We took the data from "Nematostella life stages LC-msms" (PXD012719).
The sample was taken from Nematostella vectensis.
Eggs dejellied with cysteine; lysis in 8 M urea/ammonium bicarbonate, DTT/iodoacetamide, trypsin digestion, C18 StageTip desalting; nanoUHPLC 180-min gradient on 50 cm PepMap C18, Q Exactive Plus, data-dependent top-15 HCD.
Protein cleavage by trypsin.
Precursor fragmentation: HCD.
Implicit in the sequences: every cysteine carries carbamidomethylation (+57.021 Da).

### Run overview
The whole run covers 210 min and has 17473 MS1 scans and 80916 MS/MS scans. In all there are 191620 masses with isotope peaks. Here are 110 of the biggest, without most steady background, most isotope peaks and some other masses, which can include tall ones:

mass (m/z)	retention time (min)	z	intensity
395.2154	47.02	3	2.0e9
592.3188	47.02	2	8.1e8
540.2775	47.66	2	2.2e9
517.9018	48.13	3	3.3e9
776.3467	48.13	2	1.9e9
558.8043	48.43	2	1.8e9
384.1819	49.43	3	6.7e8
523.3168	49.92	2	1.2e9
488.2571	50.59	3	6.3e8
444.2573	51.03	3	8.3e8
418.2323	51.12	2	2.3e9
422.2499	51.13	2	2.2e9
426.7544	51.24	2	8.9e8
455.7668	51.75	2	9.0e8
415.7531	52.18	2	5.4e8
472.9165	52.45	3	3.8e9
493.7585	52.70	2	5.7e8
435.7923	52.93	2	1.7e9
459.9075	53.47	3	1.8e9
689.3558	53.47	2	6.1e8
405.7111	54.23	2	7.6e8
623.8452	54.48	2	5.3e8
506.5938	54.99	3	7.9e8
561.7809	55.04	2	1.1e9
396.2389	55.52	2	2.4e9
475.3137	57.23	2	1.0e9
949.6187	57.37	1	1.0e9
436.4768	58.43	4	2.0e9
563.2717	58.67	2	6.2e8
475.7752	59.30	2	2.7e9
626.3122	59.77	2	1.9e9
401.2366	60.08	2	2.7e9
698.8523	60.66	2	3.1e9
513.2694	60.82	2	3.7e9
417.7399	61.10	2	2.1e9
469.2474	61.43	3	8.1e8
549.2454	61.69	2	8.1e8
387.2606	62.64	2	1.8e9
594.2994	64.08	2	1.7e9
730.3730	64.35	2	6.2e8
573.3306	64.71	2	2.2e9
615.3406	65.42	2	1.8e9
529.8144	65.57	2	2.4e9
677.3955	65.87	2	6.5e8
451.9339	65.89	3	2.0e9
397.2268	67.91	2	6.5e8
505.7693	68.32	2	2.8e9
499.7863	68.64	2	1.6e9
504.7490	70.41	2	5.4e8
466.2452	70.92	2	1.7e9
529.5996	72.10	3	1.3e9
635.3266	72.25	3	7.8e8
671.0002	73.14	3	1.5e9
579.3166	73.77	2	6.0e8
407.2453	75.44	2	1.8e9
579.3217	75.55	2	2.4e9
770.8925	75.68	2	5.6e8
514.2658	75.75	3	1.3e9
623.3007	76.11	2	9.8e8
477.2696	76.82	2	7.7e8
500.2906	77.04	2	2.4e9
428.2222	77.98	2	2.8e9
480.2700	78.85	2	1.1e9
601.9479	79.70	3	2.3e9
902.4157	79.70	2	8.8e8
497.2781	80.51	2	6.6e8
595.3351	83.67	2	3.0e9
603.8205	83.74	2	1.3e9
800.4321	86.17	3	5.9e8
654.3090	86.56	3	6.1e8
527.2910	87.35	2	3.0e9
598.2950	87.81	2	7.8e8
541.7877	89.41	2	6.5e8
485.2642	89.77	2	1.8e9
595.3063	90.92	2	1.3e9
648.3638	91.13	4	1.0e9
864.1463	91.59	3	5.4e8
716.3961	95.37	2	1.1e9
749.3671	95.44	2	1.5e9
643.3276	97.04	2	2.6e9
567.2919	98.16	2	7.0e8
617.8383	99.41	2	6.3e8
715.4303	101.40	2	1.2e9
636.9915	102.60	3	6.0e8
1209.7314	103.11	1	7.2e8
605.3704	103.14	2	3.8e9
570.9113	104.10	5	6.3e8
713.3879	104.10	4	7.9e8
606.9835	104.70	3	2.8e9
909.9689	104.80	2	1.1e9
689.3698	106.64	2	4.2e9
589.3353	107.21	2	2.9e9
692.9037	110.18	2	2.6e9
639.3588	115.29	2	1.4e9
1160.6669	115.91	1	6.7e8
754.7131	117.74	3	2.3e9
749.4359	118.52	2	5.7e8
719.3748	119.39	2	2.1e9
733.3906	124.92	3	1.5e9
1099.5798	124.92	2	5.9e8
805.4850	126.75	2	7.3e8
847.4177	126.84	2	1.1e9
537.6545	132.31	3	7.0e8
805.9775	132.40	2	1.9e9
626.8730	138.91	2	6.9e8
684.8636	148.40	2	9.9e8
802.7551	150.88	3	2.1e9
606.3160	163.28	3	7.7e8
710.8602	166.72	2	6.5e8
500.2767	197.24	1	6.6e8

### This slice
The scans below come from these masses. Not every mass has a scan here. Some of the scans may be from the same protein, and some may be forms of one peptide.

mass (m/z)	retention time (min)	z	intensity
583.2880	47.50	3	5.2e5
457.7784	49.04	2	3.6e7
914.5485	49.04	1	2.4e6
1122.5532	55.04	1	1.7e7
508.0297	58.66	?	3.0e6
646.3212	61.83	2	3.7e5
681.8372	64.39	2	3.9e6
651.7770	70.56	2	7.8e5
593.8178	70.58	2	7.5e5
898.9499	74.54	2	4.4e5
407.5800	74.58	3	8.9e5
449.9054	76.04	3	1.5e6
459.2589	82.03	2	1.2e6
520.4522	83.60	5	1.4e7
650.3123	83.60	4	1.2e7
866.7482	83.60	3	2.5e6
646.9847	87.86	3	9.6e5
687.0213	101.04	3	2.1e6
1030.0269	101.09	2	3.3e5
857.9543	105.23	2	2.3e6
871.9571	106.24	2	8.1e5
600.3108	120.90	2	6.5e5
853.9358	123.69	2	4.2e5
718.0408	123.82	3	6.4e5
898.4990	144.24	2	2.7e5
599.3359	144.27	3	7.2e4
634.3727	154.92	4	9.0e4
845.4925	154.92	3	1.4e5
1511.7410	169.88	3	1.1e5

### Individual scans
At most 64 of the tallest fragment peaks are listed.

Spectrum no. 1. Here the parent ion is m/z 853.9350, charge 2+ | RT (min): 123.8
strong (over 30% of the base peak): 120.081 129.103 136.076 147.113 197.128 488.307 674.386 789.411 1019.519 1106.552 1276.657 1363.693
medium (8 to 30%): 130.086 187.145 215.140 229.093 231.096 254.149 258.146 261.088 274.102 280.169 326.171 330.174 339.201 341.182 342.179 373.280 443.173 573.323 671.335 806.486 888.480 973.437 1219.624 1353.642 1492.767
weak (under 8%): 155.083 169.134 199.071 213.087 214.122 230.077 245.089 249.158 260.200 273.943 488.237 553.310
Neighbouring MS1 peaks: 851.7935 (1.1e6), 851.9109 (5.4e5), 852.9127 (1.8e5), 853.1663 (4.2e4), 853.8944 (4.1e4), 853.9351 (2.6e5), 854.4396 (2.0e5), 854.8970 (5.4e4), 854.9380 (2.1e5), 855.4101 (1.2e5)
Best match: LTESGLSMVDWDLIK 99%
Protein: Cytochrome c oxidase assembly protein COX15 homolog (NEMVEDRAFT_v1g82762, A7RII8)
Ions assigned:
129.103,y1-H2O
130.086,y1-NH3
147.113,y1
187.145,a2
197.128,b2-H2O
213.087,int. TE-H2O
215.140,b2
231.096,int. TE
258.146,int. SGL
274.102,int. ESG
326.171,b3-H2O
373.280,y3
488.237,b5
488.307,y4
674.386,y5
789.411,y6
888.480,y7
1019.519,y8
1106.552,y9
1276.657,y11
1363.693,y12

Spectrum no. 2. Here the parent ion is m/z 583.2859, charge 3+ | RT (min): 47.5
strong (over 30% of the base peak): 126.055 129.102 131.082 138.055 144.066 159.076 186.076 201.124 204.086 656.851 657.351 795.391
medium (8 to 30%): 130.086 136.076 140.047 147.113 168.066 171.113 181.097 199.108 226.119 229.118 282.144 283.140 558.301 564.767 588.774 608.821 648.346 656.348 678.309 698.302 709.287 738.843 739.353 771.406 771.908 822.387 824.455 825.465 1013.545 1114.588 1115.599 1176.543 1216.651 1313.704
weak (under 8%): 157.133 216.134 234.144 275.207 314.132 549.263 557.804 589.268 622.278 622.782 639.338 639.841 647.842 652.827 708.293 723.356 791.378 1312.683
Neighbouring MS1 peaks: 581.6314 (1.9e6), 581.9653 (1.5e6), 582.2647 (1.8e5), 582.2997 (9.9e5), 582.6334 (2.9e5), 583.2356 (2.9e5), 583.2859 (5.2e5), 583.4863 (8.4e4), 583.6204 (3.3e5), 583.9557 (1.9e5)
Best match: SAIGDKPNSSLENSNSK 99%
Protein: Uncharacterized protein (NEMVEDRAFT_v1g244574, A7SDW4)
Ions assigned:
129.102,y1-H2O
130.086,y1-NH3
131.082,a2
147.113,y1
159.076,b2
216.134,y2-H2O
234.144,y2
549.263,y5
588.774,y11(2+)
652.827,y12(2+)
678.309,y6
738.843,y14(2+)
791.378,y7
795.391,y15(2+)
822.387,y16-NH3(2+)
1176.543,y11

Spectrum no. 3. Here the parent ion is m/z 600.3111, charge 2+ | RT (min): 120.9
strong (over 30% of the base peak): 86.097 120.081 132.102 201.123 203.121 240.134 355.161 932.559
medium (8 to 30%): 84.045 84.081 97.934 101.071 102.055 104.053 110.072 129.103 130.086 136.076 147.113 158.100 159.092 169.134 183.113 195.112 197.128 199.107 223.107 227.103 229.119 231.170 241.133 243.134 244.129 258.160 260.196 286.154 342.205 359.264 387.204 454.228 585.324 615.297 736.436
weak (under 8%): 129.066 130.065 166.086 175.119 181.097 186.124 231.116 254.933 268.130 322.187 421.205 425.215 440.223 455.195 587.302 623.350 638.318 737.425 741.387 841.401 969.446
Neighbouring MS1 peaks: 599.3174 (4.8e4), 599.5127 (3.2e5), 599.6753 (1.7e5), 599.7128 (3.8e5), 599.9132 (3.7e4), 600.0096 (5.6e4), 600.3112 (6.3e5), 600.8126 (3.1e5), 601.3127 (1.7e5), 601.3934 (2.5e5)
Best match: WVTPMPEQVL 99%
Protein: NADH dehydrogenase [ubiquinone] 1 alpha subcomplex subunit 13 (NEMVEDRAFT_v1g108313, A7S864)
Ions assigned:
84.045,imm E-H2O
86.097,imm L/I
101.071,imm Q
102.055,imm E
104.053,imm M
132.102,y1
159.092,imm W
231.170,y2
258.160,a2
286.154,b2
342.205,y3-NH3
355.161,int. PEQ
387.204,b3
454.228,int. PEQV
455.195,int. PMPE
585.324,y5
587.302,a5
615.297,b5
841.401,b7
969.446,b8

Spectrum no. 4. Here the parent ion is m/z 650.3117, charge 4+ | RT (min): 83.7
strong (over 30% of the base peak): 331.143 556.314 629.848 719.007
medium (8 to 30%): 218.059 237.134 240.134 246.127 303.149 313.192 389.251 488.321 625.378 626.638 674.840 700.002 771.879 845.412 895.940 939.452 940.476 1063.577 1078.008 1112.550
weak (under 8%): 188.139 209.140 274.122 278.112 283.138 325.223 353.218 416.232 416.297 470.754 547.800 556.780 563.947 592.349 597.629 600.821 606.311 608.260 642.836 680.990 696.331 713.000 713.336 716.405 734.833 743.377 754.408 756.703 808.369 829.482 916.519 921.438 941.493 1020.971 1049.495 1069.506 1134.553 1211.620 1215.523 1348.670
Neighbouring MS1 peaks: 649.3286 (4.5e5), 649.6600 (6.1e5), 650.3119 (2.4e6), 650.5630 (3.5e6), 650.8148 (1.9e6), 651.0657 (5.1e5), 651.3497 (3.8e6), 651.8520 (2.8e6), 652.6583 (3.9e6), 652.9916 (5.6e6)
Best match: IGCIGGYSTFGHHVGDWEHVTIR 99%
Protein: Uncharacterized protein (NEMVEDRAFT_v1g56592, A7RN60)
Ions assigned:
209.140,int. HV-CO
218.059,int. GC
237.134,int. HV
246.127,int. CI-CO
274.122,int. CI
278.112,int. GGY
303.149,a3
313.192,y5(2+)
331.143,b3
389.251,y3
470.754,y7(2+)
488.321,y4
556.780,y9(2+)
563.947,y14(3+)
597.629,y15(3+)
606.311,y10(2+)
625.378,y5
626.638,y16(3+)
674.840,y11(2+)
680.990,y17(3+)
700.002,y18(3+)
719.007,y19(3+)
734.833,b14-H2O(2+)
743.377,y12(2+)
756.703,y20(3+)
771.879,y13(2+)
808.369,b8
845.412,y14(2+)
895.940,y15(2+)
939.452,y16(2+)
1049.495,y18(2+)
1069.506,y19-NH3(2+)
1078.008,y19(2+)
1112.550,y9
1134.553,y20(2+)
1211.620,y10
1348.670,y11

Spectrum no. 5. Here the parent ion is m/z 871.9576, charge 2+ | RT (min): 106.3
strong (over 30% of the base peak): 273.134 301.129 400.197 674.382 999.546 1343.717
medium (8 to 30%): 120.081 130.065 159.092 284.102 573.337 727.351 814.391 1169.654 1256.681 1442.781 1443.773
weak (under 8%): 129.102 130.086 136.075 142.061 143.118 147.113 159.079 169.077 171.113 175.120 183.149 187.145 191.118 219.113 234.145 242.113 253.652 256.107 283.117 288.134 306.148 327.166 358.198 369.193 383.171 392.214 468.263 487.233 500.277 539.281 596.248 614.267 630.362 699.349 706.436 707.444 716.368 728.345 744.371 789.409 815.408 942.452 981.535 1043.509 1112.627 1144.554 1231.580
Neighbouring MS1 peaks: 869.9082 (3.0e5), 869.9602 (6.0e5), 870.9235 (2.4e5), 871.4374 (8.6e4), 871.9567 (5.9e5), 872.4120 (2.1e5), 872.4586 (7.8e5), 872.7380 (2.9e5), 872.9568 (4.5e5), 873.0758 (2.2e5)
Best match: NWVSSGLPLDTPITSR 99%
Protein: Arb2 domain-containing protein (NEMVEDRAFT_v1g11117, A7SPR0)
Ions assigned:
143.118,int. GL-CO
159.092,imm W
171.113,int. GL
175.120,y1
273.134,a2
283.117,b2-H2O
284.102,b2-NH3
301.129,b2
383.171,b3-NH3
400.197,b3
487.233,b4
500.277,y9(2+)
573.337,y5
674.382,y6
716.368,a7
744.371,b7
789.409,y7
981.535,y9-H2O
999.546,y9
1112.627,y10
1169.654,y11
1256.681,y12
1343.717,y13
1442.781,y14
1443.773,y14+i

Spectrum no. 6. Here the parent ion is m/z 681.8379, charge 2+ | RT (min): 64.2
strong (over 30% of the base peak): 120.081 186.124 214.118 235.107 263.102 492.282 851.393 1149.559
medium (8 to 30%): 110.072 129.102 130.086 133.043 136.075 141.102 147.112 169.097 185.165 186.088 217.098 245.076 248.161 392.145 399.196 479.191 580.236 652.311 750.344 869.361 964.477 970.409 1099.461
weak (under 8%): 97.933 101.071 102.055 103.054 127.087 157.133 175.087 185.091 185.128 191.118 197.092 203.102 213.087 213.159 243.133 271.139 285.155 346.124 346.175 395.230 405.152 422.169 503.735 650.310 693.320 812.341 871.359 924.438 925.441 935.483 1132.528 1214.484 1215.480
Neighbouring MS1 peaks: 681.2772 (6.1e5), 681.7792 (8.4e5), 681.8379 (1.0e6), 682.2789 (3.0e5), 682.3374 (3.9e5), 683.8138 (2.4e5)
Best match: NVGQITGLTGCDK 99%
Protein: Transaldolase (NEMVEDRAFT_v1g177058, A7RF51)
Ions assigned:
101.071,imm Q
129.102,y1-H2O
130.086,y1-NH3
133.043,imm C(cam)
147.112,y1
186.124,a2
197.092,b2-NH3
214.118,b2
271.139,b3
285.155,int. VGQ
399.196,b4
422.169,y3
479.191,y4
580.236,y5
693.320,y6
750.344,y7
851.393,y8
964.477,y9
1132.528,y11-NH3
1149.559,y11

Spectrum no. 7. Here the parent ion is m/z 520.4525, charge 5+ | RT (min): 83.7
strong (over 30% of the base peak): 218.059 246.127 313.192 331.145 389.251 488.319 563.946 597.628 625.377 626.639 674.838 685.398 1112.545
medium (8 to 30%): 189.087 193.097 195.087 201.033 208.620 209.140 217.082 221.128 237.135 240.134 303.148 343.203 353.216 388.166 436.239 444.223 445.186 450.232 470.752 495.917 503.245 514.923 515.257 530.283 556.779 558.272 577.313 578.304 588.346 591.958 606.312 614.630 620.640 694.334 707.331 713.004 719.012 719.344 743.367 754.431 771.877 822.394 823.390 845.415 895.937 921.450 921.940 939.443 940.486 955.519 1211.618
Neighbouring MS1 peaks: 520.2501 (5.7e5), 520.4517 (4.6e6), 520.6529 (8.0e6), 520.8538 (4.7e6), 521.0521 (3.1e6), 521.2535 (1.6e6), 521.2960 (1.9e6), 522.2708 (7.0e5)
The same neutral mass as scan 4, in a different charge state and at about the same time. Recurring here: scan 4's y13(2+), y14(2+), y14(3+), y15(2+), y15(3+), y16(2+), y16(3+) and y19(3+).
Best match: IGCIGGYSTFGHHVGDWEHVTIR 99%
Protein: Uncharacterized protein (NEMVEDRAFT_v1g56592, A7RN60)
Ions assigned:
189.087,int. ST
195.087,int. GH
209.140,int. HV-CO
218.059,int. GC
237.135,int. HV
303.148,a3
313.192,y5(2+)
331.145,b3
388.166,int. GCIG
389.251,y3
444.223,b4
450.232,y11(3+)
470.752,y7(2+)
488.319,y4
495.917,y12(3+)
514.923,y13(3+)
515.257,y13(3+)+i
556.779,y9(2+)
558.272,b6
563.946,y14(3+)
597.628,y15(3+)
606.312,y10(2+)
625.377,y5
626.639,y16(3+)
674.838,y11(2+)
719.012,y19(3+)
719.344,y19(3+)+i
743.367,y12(2+)
754.431,y6
771.877,y13(2+)
845.415,y14(2+)
895.937,y15(2+)
939.443,y16(2+)
940.486,y7
1112.545,y9
1211.618,y10

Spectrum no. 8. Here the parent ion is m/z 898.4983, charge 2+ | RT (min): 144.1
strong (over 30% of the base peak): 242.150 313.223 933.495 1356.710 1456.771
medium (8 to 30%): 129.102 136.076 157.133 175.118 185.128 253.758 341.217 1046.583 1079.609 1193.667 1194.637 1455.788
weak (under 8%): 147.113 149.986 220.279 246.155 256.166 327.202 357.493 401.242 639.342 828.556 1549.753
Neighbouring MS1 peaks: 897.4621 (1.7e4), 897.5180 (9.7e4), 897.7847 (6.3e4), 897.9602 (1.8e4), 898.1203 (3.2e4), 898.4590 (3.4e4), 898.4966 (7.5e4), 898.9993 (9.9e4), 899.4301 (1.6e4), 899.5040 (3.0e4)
Best match: AIGVVYFLPAGYLWAR 99%
Protein: Cytochrome c oxidase assembly protein COX15 homolog (NEMVEDRAFT_v1g82762, A7RII8)
Ions assigned:
136.076,imm Y
157.133,a2
175.118,y1
185.128,b2
242.150,b3
246.155,y2
256.166,int. GVV
313.223,a4
341.217,b4
933.495,y8
1046.583,y9
1193.667,y10
1356.710,y11
1455.788,y12

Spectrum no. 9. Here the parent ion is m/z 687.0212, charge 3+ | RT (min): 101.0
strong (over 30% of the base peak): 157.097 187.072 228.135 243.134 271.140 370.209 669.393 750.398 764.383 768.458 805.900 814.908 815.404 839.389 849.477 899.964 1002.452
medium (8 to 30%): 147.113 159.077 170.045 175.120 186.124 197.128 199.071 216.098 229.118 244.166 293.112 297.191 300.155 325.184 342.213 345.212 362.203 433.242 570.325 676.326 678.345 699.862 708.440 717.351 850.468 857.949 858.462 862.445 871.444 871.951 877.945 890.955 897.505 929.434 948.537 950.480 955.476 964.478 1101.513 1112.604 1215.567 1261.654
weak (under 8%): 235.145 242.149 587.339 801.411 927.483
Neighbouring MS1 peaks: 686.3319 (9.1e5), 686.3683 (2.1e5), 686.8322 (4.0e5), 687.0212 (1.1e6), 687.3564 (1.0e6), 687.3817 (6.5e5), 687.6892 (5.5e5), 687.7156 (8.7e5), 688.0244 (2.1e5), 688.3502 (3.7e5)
Best match: KVGPGLGVYQFDHETLGEL 90%
Protein: Ferritin (NEMVEDRAFT_v1g191126, A7SLM6)
Ions assigned:
228.135,int. GLG
243.134,y2-H2O
300.155,y3-H2O
325.184,int. GPGL
433.242,int. LGVY
699.862,b13(2+)
708.440,b8
764.383,b14(2+)
805.900,b15-H2O(2+)
814.908,b15(2+)
815.404,b15(2+)+i
862.445,b16-H2O(2+)
871.444,b16(2+)
871.951,b16(2+)+i
890.955,b17-H2O(2+)
899.964,b17(2+)
955.476,b18-H2O(2+)
964.478,b18(2+)
1261.654,b12

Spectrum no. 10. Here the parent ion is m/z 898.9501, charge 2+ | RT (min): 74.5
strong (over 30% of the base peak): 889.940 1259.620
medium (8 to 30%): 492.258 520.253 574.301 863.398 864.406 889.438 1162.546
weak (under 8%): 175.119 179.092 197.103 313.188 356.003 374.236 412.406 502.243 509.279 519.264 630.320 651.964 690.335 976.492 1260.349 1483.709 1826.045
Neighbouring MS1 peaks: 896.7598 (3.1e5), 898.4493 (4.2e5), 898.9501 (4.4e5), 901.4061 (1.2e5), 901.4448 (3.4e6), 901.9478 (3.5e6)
Best match: QALSHPWICGGEALTR picked at isotope +1 90%
Protein: Protein kinase domain-containing protein (NEMVEDRAFT_v1g120257, A7SJ85)
Ions assigned:
175.119,y1
313.188,b3
519.264,b5-H2O
520.253,b5-NH3
630.320,y11(2+)
690.335,y12-NH3(2+)
863.398,y8
864.406,y8+i
889.438,precursor-H2O(2+)
889.940,precursor-NH3(2+)
976.492,y9
1162.546,y10
1259.620,y11
1483.709,y13

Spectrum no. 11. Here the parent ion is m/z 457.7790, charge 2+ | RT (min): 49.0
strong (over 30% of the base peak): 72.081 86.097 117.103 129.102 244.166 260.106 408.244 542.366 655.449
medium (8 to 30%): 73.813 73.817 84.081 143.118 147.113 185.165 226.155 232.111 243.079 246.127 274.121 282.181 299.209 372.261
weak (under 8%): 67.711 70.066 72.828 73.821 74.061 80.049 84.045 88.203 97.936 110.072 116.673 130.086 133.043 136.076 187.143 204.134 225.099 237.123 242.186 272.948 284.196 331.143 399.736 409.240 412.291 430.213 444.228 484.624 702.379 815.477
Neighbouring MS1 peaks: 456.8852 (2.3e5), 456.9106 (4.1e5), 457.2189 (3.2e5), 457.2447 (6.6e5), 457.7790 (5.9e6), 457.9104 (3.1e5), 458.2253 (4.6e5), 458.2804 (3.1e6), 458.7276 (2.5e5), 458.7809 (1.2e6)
Best match: VCIGLKPK 99%
Protein: Uncharacterized protein (NEMVEDRAFT_v1g56592, A7RN60)
Ions assigned:
70.066,imm P
72.081,imm V
84.081,imm K-NH3
86.097,imm L/I
129.102,y1-H2O
130.086,y1-NH3
133.043,imm C(cam)
147.113,y1
226.155,y2-H2O
232.111,a2
242.186,int. LK
244.166,y2
246.127,int. CI-CO
260.106,b2
274.121,int. CI
284.196,int. IGL
299.209,int. GLK
331.143,int. CIG
372.261,y3
408.244,y7(2+)
412.291,int. IGLK
430.213,b4
444.228,int. CIGL
542.366,y5
655.449,y6
815.477,y7

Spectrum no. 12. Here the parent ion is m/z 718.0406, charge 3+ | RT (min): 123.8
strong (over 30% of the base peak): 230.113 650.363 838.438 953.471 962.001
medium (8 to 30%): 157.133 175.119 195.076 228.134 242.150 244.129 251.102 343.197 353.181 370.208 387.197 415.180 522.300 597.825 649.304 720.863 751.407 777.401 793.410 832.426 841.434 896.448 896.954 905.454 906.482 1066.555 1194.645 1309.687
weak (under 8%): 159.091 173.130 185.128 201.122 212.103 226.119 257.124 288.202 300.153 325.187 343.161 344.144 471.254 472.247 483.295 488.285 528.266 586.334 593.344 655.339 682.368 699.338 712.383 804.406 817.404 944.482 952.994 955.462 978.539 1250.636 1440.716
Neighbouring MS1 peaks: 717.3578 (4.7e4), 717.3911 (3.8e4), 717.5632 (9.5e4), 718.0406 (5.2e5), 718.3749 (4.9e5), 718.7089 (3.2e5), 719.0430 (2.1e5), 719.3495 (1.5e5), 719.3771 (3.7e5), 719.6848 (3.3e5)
Best match: TQLQQLMDKLDSTGASFIR 99%
Protein: Uncharacterized protein (NEMVEDRAFT_v1g171362, A7SJR5)
Ions assigned:
175.119,y1
212.103,b2-H2O
230.113,b2
242.150,int. QL
244.129,int. DK
257.124,int. QQ
288.202,y2
325.187,b3-H2O
343.197,b3
370.208,int. QLQ
471.254,b4
483.295,int. LQQL
522.300,y4
593.344,y5
597.825,y11(2+)
650.363,y6
655.339,y12(2+)
720.863,y13(2+)
751.407,y7
777.401,y14(2+)
832.426,y15-H2O(2+)
838.438,y8
841.434,y15(2+)
896.448,y16-H2O(2+)
896.954,y16-NH3(2+)
905.454,y16(2+)
952.994,y17-H2O(2+)
953.471,y9
962.001,y17(2+)
1066.555,y10
1194.645,y11
1309.687,y12
1440.716,y13

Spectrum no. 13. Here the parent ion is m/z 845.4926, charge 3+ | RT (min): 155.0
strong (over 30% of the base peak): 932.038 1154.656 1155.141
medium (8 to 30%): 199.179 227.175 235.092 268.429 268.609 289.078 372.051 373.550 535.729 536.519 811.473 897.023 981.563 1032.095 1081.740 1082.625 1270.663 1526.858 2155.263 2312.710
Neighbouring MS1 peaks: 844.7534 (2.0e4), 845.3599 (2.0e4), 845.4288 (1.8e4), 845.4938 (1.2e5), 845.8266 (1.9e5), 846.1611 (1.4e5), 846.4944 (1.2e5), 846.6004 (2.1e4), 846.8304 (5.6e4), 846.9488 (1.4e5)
Best match: ILGSTTVAAVAMLWGLARPLALPGR 90%
Protein: Cytochrome c oxidase assembly protein COX15 homolog (NEMVEDRAFT_v1g82762, A7RII8)
Ions assigned:
199.179,a2
227.175,b2
811.473,y15(2+)
932.038,y18(2+)
981.563,y19(2+)
1032.095,y20(2+)
1082.625,y21(2+)
1154.656,y23(2+)

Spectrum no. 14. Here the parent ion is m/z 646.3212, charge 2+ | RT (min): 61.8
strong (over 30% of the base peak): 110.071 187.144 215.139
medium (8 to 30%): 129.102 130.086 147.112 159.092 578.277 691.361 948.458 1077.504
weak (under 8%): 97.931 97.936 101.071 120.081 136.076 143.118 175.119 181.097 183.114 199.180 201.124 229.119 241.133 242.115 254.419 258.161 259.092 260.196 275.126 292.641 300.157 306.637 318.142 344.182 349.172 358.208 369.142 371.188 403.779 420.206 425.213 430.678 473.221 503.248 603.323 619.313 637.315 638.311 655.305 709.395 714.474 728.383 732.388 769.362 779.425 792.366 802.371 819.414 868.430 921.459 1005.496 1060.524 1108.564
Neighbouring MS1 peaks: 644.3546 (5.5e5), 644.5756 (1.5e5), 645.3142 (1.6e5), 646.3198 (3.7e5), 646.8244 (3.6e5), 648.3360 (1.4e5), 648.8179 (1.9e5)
Best match: TLEEQISAASDK 99%
Protein: Transaldolase (NEMVEDRAFT_v1g177058, A7RF51)
Ions assigned:
101.071,imm Q
129.102,y1-H2O
130.086,y1-NH3
147.112,y1
183.114,int. IS-H2O
187.144,a2
201.124,int. IS
215.139,b2
259.092,int. EE
344.182,b3
349.172,y3
420.206,y4
473.221,b4
578.277,y6
637.315,precursor-H2O(2+)
691.361,y7
819.414,y8
948.458,y9
1077.504,y10

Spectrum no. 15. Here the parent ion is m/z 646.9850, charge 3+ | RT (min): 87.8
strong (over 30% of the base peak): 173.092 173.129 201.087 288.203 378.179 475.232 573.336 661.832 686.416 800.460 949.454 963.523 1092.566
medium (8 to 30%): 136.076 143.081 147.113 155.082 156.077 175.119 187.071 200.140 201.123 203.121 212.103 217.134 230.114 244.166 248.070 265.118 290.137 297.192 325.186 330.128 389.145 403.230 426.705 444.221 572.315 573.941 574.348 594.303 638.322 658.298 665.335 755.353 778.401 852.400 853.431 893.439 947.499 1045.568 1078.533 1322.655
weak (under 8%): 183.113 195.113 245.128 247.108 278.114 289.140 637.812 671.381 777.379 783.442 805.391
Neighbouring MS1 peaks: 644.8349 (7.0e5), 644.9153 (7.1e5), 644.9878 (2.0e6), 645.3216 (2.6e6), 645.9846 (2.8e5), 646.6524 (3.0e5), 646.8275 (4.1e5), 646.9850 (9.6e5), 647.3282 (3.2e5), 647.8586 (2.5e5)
Best match: SIQTGEPFMFEVKPGDR picked at isotope +1 98%
Protein: Arb2 domain-containing protein (NEMVEDRAFT_v1g11117, A7SPR0)
Ions assigned:
173.129,a2
175.119,y1
183.113,b2-H2O
201.123,b2
444.221,y4
572.315,y5
661.832,y11(2+)
671.381,y6
805.391,y14(2+)
947.499,y8
1078.533,y9
1322.655,y11

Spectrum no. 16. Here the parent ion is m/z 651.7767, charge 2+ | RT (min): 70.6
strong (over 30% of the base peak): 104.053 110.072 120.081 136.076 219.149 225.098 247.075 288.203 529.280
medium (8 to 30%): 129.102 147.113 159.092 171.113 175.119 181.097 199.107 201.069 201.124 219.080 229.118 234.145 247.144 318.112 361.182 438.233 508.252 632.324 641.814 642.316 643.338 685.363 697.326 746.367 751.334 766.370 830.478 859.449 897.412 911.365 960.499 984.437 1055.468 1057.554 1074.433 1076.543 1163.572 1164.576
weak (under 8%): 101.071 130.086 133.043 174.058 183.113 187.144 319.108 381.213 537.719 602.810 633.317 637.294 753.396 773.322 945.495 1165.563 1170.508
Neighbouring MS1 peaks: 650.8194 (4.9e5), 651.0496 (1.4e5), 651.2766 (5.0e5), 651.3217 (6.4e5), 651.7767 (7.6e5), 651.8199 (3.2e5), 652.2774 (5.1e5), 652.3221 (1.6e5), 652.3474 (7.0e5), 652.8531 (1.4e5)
Best match: MDASMDNVGFSK picked at isotope +1 99%
Protein: Uncharacterized protein (NEMVEDRAFT_v1g171362, A7SJR5)
Ions assigned:
104.053,imm M
120.081,imm F
129.102,y1-H2O
130.086,y1-NH3
147.113,y1
219.080,a2
234.145,y2
247.075,b2
318.112,b3
381.213,y3
438.233,y4
766.370,y7
897.412,y8
984.437,y9
1170.508,y11

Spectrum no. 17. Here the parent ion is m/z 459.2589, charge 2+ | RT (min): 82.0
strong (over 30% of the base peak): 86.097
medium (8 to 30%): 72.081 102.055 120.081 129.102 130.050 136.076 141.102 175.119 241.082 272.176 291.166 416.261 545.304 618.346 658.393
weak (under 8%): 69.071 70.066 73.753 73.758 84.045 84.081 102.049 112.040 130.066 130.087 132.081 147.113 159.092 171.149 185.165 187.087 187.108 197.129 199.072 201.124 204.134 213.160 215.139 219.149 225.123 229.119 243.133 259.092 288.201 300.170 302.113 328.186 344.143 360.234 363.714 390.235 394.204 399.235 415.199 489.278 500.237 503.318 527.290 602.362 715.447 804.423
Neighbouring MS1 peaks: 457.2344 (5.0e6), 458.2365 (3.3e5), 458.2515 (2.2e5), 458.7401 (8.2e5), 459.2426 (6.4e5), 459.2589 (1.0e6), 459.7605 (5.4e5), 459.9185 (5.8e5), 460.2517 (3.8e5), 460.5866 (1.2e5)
Best match: IWDLVSGK 99%
Protein: WD repeat-containing protein 61 (NEMVEDRAFT_v1g180603, A7RPT3)
Ions assigned:
72.081,imm V
84.081,imm K-NH3
86.097,imm L/I
129.102,y1-H2O
130.087,y1-NH3
147.113,y1
159.092,imm W
185.165,int. LV-CO
187.108,y2-NH3
201.124,int. DL-CO
204.134,y2
213.160,int. LV
229.119,int. DL
272.176,a2
291.166,y3
300.170,b2
302.113,int. WD
328.186,int. DLV
390.235,y4
394.204,y7-NH3(2+)
415.199,b3
503.318,y5
618.346,y6
804.423,y7

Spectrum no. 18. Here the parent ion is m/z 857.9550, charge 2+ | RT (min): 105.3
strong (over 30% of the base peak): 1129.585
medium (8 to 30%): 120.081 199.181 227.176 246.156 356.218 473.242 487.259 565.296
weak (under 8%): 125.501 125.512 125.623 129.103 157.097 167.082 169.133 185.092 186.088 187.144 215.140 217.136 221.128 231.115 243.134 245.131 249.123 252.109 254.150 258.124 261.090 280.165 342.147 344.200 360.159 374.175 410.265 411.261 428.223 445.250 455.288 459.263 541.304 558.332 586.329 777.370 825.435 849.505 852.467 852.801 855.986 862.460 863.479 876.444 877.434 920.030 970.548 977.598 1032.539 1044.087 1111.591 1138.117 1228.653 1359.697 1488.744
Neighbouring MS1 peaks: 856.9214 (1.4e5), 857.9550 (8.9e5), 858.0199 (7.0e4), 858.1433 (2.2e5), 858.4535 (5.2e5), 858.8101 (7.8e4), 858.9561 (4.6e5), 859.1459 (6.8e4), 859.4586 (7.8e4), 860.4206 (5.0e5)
Best match: LLEMVPGVVSTEVDAR 99%
Protein: Transaldolase (NEMVEDRAFT_v1g177058, A7RF51)
Ions assigned:
129.103,int. GV-CO
157.097,int. GV
199.181,a2
215.140,int. LE-CO
227.176,b2
231.115,int. MV
243.134,int. LE
246.156,y2
254.150,int. VPG
261.090,int. EM
342.147,int. EMV-H2O
356.218,b3
360.159,int. EMV
374.175,int. LEM
459.263,a4
473.242,int. LEMV
487.259,b4
558.332,a5
565.296,y11(2+)
586.329,b5
777.370,y7
876.444,y8
1032.539,y10
1129.585,y11
1228.653,y12
1359.697,y13
1488.744,y14

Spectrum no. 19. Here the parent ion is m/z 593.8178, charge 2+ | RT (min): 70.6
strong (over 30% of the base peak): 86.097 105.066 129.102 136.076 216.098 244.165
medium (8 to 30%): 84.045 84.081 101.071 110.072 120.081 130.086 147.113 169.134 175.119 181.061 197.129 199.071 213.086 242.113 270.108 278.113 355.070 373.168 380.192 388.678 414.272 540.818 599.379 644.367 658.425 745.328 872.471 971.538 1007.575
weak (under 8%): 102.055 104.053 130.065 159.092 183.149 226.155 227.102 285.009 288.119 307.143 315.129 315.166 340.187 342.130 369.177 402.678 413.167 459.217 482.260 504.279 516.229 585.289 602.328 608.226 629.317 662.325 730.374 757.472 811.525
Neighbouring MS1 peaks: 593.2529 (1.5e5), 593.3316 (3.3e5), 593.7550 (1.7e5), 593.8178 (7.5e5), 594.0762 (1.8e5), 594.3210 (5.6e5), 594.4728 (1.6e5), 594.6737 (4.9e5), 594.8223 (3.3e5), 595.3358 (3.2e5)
Best match: SQVDITEGIPK 99%
Protein: 60S ribosomal export protein NMD3 (NEMVEDRAFT_v1g144377, A7T3J4)
Ions assigned:
84.045,imm E-H2O
84.081,imm K-NH3
86.097,imm L/I
101.071,imm Q
102.055,imm E
129.102,y1-H2O
130.086,y1-NH3
147.113,y1
199.071,b2-NH3
216.098,b2
226.155,y2-H2O
244.165,y2
270.108,int. TEG-H2O
288.119,int. TEG
315.166,b3
413.167,b4-NH3
414.272,y4
644.367,y6
872.471,y8
971.538,y9

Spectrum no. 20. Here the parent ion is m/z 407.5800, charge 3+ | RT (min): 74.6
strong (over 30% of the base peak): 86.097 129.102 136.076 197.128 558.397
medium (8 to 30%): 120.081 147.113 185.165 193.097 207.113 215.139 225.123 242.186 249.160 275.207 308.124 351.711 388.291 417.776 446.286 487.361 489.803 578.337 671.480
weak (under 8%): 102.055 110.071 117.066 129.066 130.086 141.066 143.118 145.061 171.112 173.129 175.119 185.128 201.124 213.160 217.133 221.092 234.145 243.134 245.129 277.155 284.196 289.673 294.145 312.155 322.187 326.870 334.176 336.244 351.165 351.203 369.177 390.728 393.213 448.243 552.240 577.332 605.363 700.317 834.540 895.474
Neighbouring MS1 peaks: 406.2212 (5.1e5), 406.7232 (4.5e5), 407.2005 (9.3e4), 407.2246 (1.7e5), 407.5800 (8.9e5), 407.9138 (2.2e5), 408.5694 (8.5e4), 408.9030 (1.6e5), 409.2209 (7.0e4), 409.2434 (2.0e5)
Best match: ELSGYIAVLKK 99%
Protein: Ferritin (NEMVEDRAFT_v1g191126, A7SLM6)
Ions assigned:
86.097,imm L/I
102.055,a1
117.066,int. SG-CO
129.102,y1-H2O
130.086,y1-NH3
136.076,imm Y
143.118,int. AV-CO
145.061,int. SG
147.113,y1
171.112,int. AV
173.129,int. LS-CO
185.128,int. IA
185.165,int. VL-CO
193.097,int. GY-CO
201.124,int. LS
213.160,int. VL
215.139,a2
221.092,int. GY
225.123,b2-H2O
242.186,int. LK
243.134,b2
249.160,int. YI-CO
275.207,y2
277.155,int. YI
284.196,int. IAV
308.124,int. SGY
312.155,b3-H2O
326.870,y9(3+)
334.176,int. GYI
336.244,y6(2+)
369.177,b4-H2O
388.291,y3
417.776,y7(2+)
446.286,y8(2+)
487.361,y4
489.803,y9(2+)
558.397,y5
671.480,y6
834.540,y7

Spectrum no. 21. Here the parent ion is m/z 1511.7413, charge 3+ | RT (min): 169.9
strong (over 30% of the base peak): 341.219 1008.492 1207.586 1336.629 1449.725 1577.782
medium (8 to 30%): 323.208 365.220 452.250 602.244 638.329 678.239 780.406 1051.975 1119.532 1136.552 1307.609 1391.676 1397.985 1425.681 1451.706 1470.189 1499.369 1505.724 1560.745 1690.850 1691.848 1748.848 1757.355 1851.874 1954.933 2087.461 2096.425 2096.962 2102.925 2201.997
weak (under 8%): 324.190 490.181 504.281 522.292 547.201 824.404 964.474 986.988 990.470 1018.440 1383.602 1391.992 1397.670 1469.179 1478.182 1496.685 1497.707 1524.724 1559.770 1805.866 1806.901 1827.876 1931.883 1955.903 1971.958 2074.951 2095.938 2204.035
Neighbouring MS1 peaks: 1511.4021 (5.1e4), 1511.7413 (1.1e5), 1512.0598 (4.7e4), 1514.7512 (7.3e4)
Best match: no confident match

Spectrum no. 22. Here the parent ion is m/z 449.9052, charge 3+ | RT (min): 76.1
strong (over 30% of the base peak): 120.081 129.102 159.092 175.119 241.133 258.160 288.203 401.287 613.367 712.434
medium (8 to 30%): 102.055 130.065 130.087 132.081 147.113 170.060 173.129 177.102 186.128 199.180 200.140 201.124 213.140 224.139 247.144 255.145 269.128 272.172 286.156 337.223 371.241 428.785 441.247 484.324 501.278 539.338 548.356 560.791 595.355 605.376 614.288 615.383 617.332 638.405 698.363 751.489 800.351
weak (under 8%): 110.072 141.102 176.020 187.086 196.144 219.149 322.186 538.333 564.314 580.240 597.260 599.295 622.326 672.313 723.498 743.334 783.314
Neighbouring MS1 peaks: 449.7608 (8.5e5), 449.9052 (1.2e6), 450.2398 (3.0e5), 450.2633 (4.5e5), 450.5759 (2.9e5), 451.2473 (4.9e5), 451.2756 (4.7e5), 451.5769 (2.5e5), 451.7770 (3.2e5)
Best match: NLRDDEGFLIR 99%
Protein: Uncharacterized protein (NEMVEDRAFT_v1g171362, A7SJR5)
Ions assigned:
102.055,imm E
120.081,imm F
175.119,y1
200.140,a2
288.203,y2
401.287,y3
548.356,y4
560.791,y9(2+)
597.260,b5-NH3
605.376,y5
614.288,b5
617.332,y10(2+)
743.334,b6
800.351,b7
Likely also present: WVEIVPR (2+), giving y2 272.172, b2 286.156, y3 371.241, y4 484.324, y5 613.367, y6 712.434

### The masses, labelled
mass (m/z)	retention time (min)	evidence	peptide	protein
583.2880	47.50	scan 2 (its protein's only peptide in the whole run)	SAIGDKPNSSLENSNSK	Uncharacterized protein (A7SDW4) (rests on one peptide)
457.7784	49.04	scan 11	VCIGLKPK	Uncharacterized protein (A7RN60)
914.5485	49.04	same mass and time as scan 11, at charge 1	VCIGLKPK	Uncharacterized protein (A7RN60)
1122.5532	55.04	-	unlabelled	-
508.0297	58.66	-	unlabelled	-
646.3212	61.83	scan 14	TLEEQISAASDK	Transaldolase (A7RF51)
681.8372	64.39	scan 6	NVGQITGLTGCDK	Transaldolase (A7RF51)
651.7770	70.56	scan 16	MDASMDNVGFSK picked at isotope +1	Uncharacterized protein (A7SJR5)
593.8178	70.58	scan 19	SQVDITEGIPK	60S ribosomal export protein NMD3 (A7T3J4)
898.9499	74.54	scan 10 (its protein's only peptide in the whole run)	QALSHPWICGGEALTR picked at isotope +1	Protein kinase domain-containing protein (A7SJ85) (rests on one peptide)
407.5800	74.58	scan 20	ELSGYIAVLKK	Ferritin (A7SLM6)
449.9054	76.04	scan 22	NLRDDEGFLIR	Uncharacterized protein (A7SJR5)
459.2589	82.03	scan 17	IWDLVSGK	WD repeat-containing protein 61 (A7RPT3)
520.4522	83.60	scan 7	IGCIGGYSTFGHHVGDWEHVTIR	Uncharacterized protein (A7RN60)
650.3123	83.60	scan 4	IGCIGGYSTFGHHVGDWEHVTIR	Uncharacterized protein (A7RN60)
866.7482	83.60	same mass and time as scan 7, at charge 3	IGCIGGYSTFGHHVGDWEHVTIR	Uncharacterized protein (A7RN60)
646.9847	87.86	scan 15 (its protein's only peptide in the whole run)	SIQTGEPFMFEVKPGDR picked at isotope +1	Arb2 domain-containing protein (A7SPR0) (rests on one peptide)
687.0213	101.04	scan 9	KVGPGLGVYQFDHETLGEL	Ferritin (A7SLM6)
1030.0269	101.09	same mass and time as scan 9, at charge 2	KVGPGLGVYQFDHETLGEL	Ferritin (A7SLM6)
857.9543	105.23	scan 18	LLEMVPGVVSTEVDAR	Transaldolase (A7RF51)
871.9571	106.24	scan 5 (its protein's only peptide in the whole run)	NWVSSGLPLDTPITSR	Arb2 domain-containing protein (A7SPR0) (rests on one peptide)
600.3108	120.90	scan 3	WVTPMPEQVL	NADH dehydrogenase [ubiquinone] 1 alpha subcomplex subunit 13 (A7S864)
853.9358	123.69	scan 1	LTESGLSMVDWDLIK	Cytochrome c oxidase assembly protein COX15 homolog (A7RII8)
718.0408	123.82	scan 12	TQLQQLMDKLDSTGASFIR	Uncharacterized protein (A7SJR5)
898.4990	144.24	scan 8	AIGVVYFLPAGYLWAR	Cytochrome c oxidase assembly protein COX15 homolog (A7RII8)
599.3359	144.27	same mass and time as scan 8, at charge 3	AIGVVYFLPAGYLWAR	Cytochrome c oxidase assembly protein COX15 homolog (A7RII8)
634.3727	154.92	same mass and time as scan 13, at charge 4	ILGSTTVAAVAMLWGLARPLALPGR	Cytochrome c oxidase assembly protein COX15 homolog (A7RII8)
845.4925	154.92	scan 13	ILGSTTVAAVAMLWGLARPLALPGR	Cytochrome c oxidase assembly protein COX15 homolog (A7RII8)
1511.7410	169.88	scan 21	unlabelled	-

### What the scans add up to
- Scans 1, 8 and 13: 3 peptides of Cytochrome c oxidase assembly protein COX15 homolog (NEMVEDRAFT_v1g82762, A7RII8). These scans cover residues 30-44, 96-111 and 266-290 of its 352 residues.
- Scans 4, 7 and 11: 2 peptides of Uncharacterized protein (NEMVEDRAFT_v1g56592, A7RN60). These scans cover residues 18-25 and 27-49 of its 140 residues.
- Scans 5 and 15: 2 peptides of Arb2 domain-containing protein (NEMVEDRAFT_v1g11117, A7SPR0). These scans cover residues 17-33 and 262-277 of its 310 residues.
- Scans 6, 14 and 18: 3 peptides of Transaldolase (NEMVEDRAFT_v1g177058, A7RF51). These scans cover residues 65-76, 85-100 and 230-242 of its 323 residues.
- Scans 9 and 20: 2 peptides of Ferritin (NEMVEDRAFT_v1g191126, A7SLM6). These scans cover residues 143-171 of its 171 residues.
- Scans 12, 16 and 22: 3 peptides of Uncharacterized protein (NEMVEDRAFT_v1g171362, A7SJR5). These scans cover residues 295-306, 540-550 and 629-647 of its 1227 residues.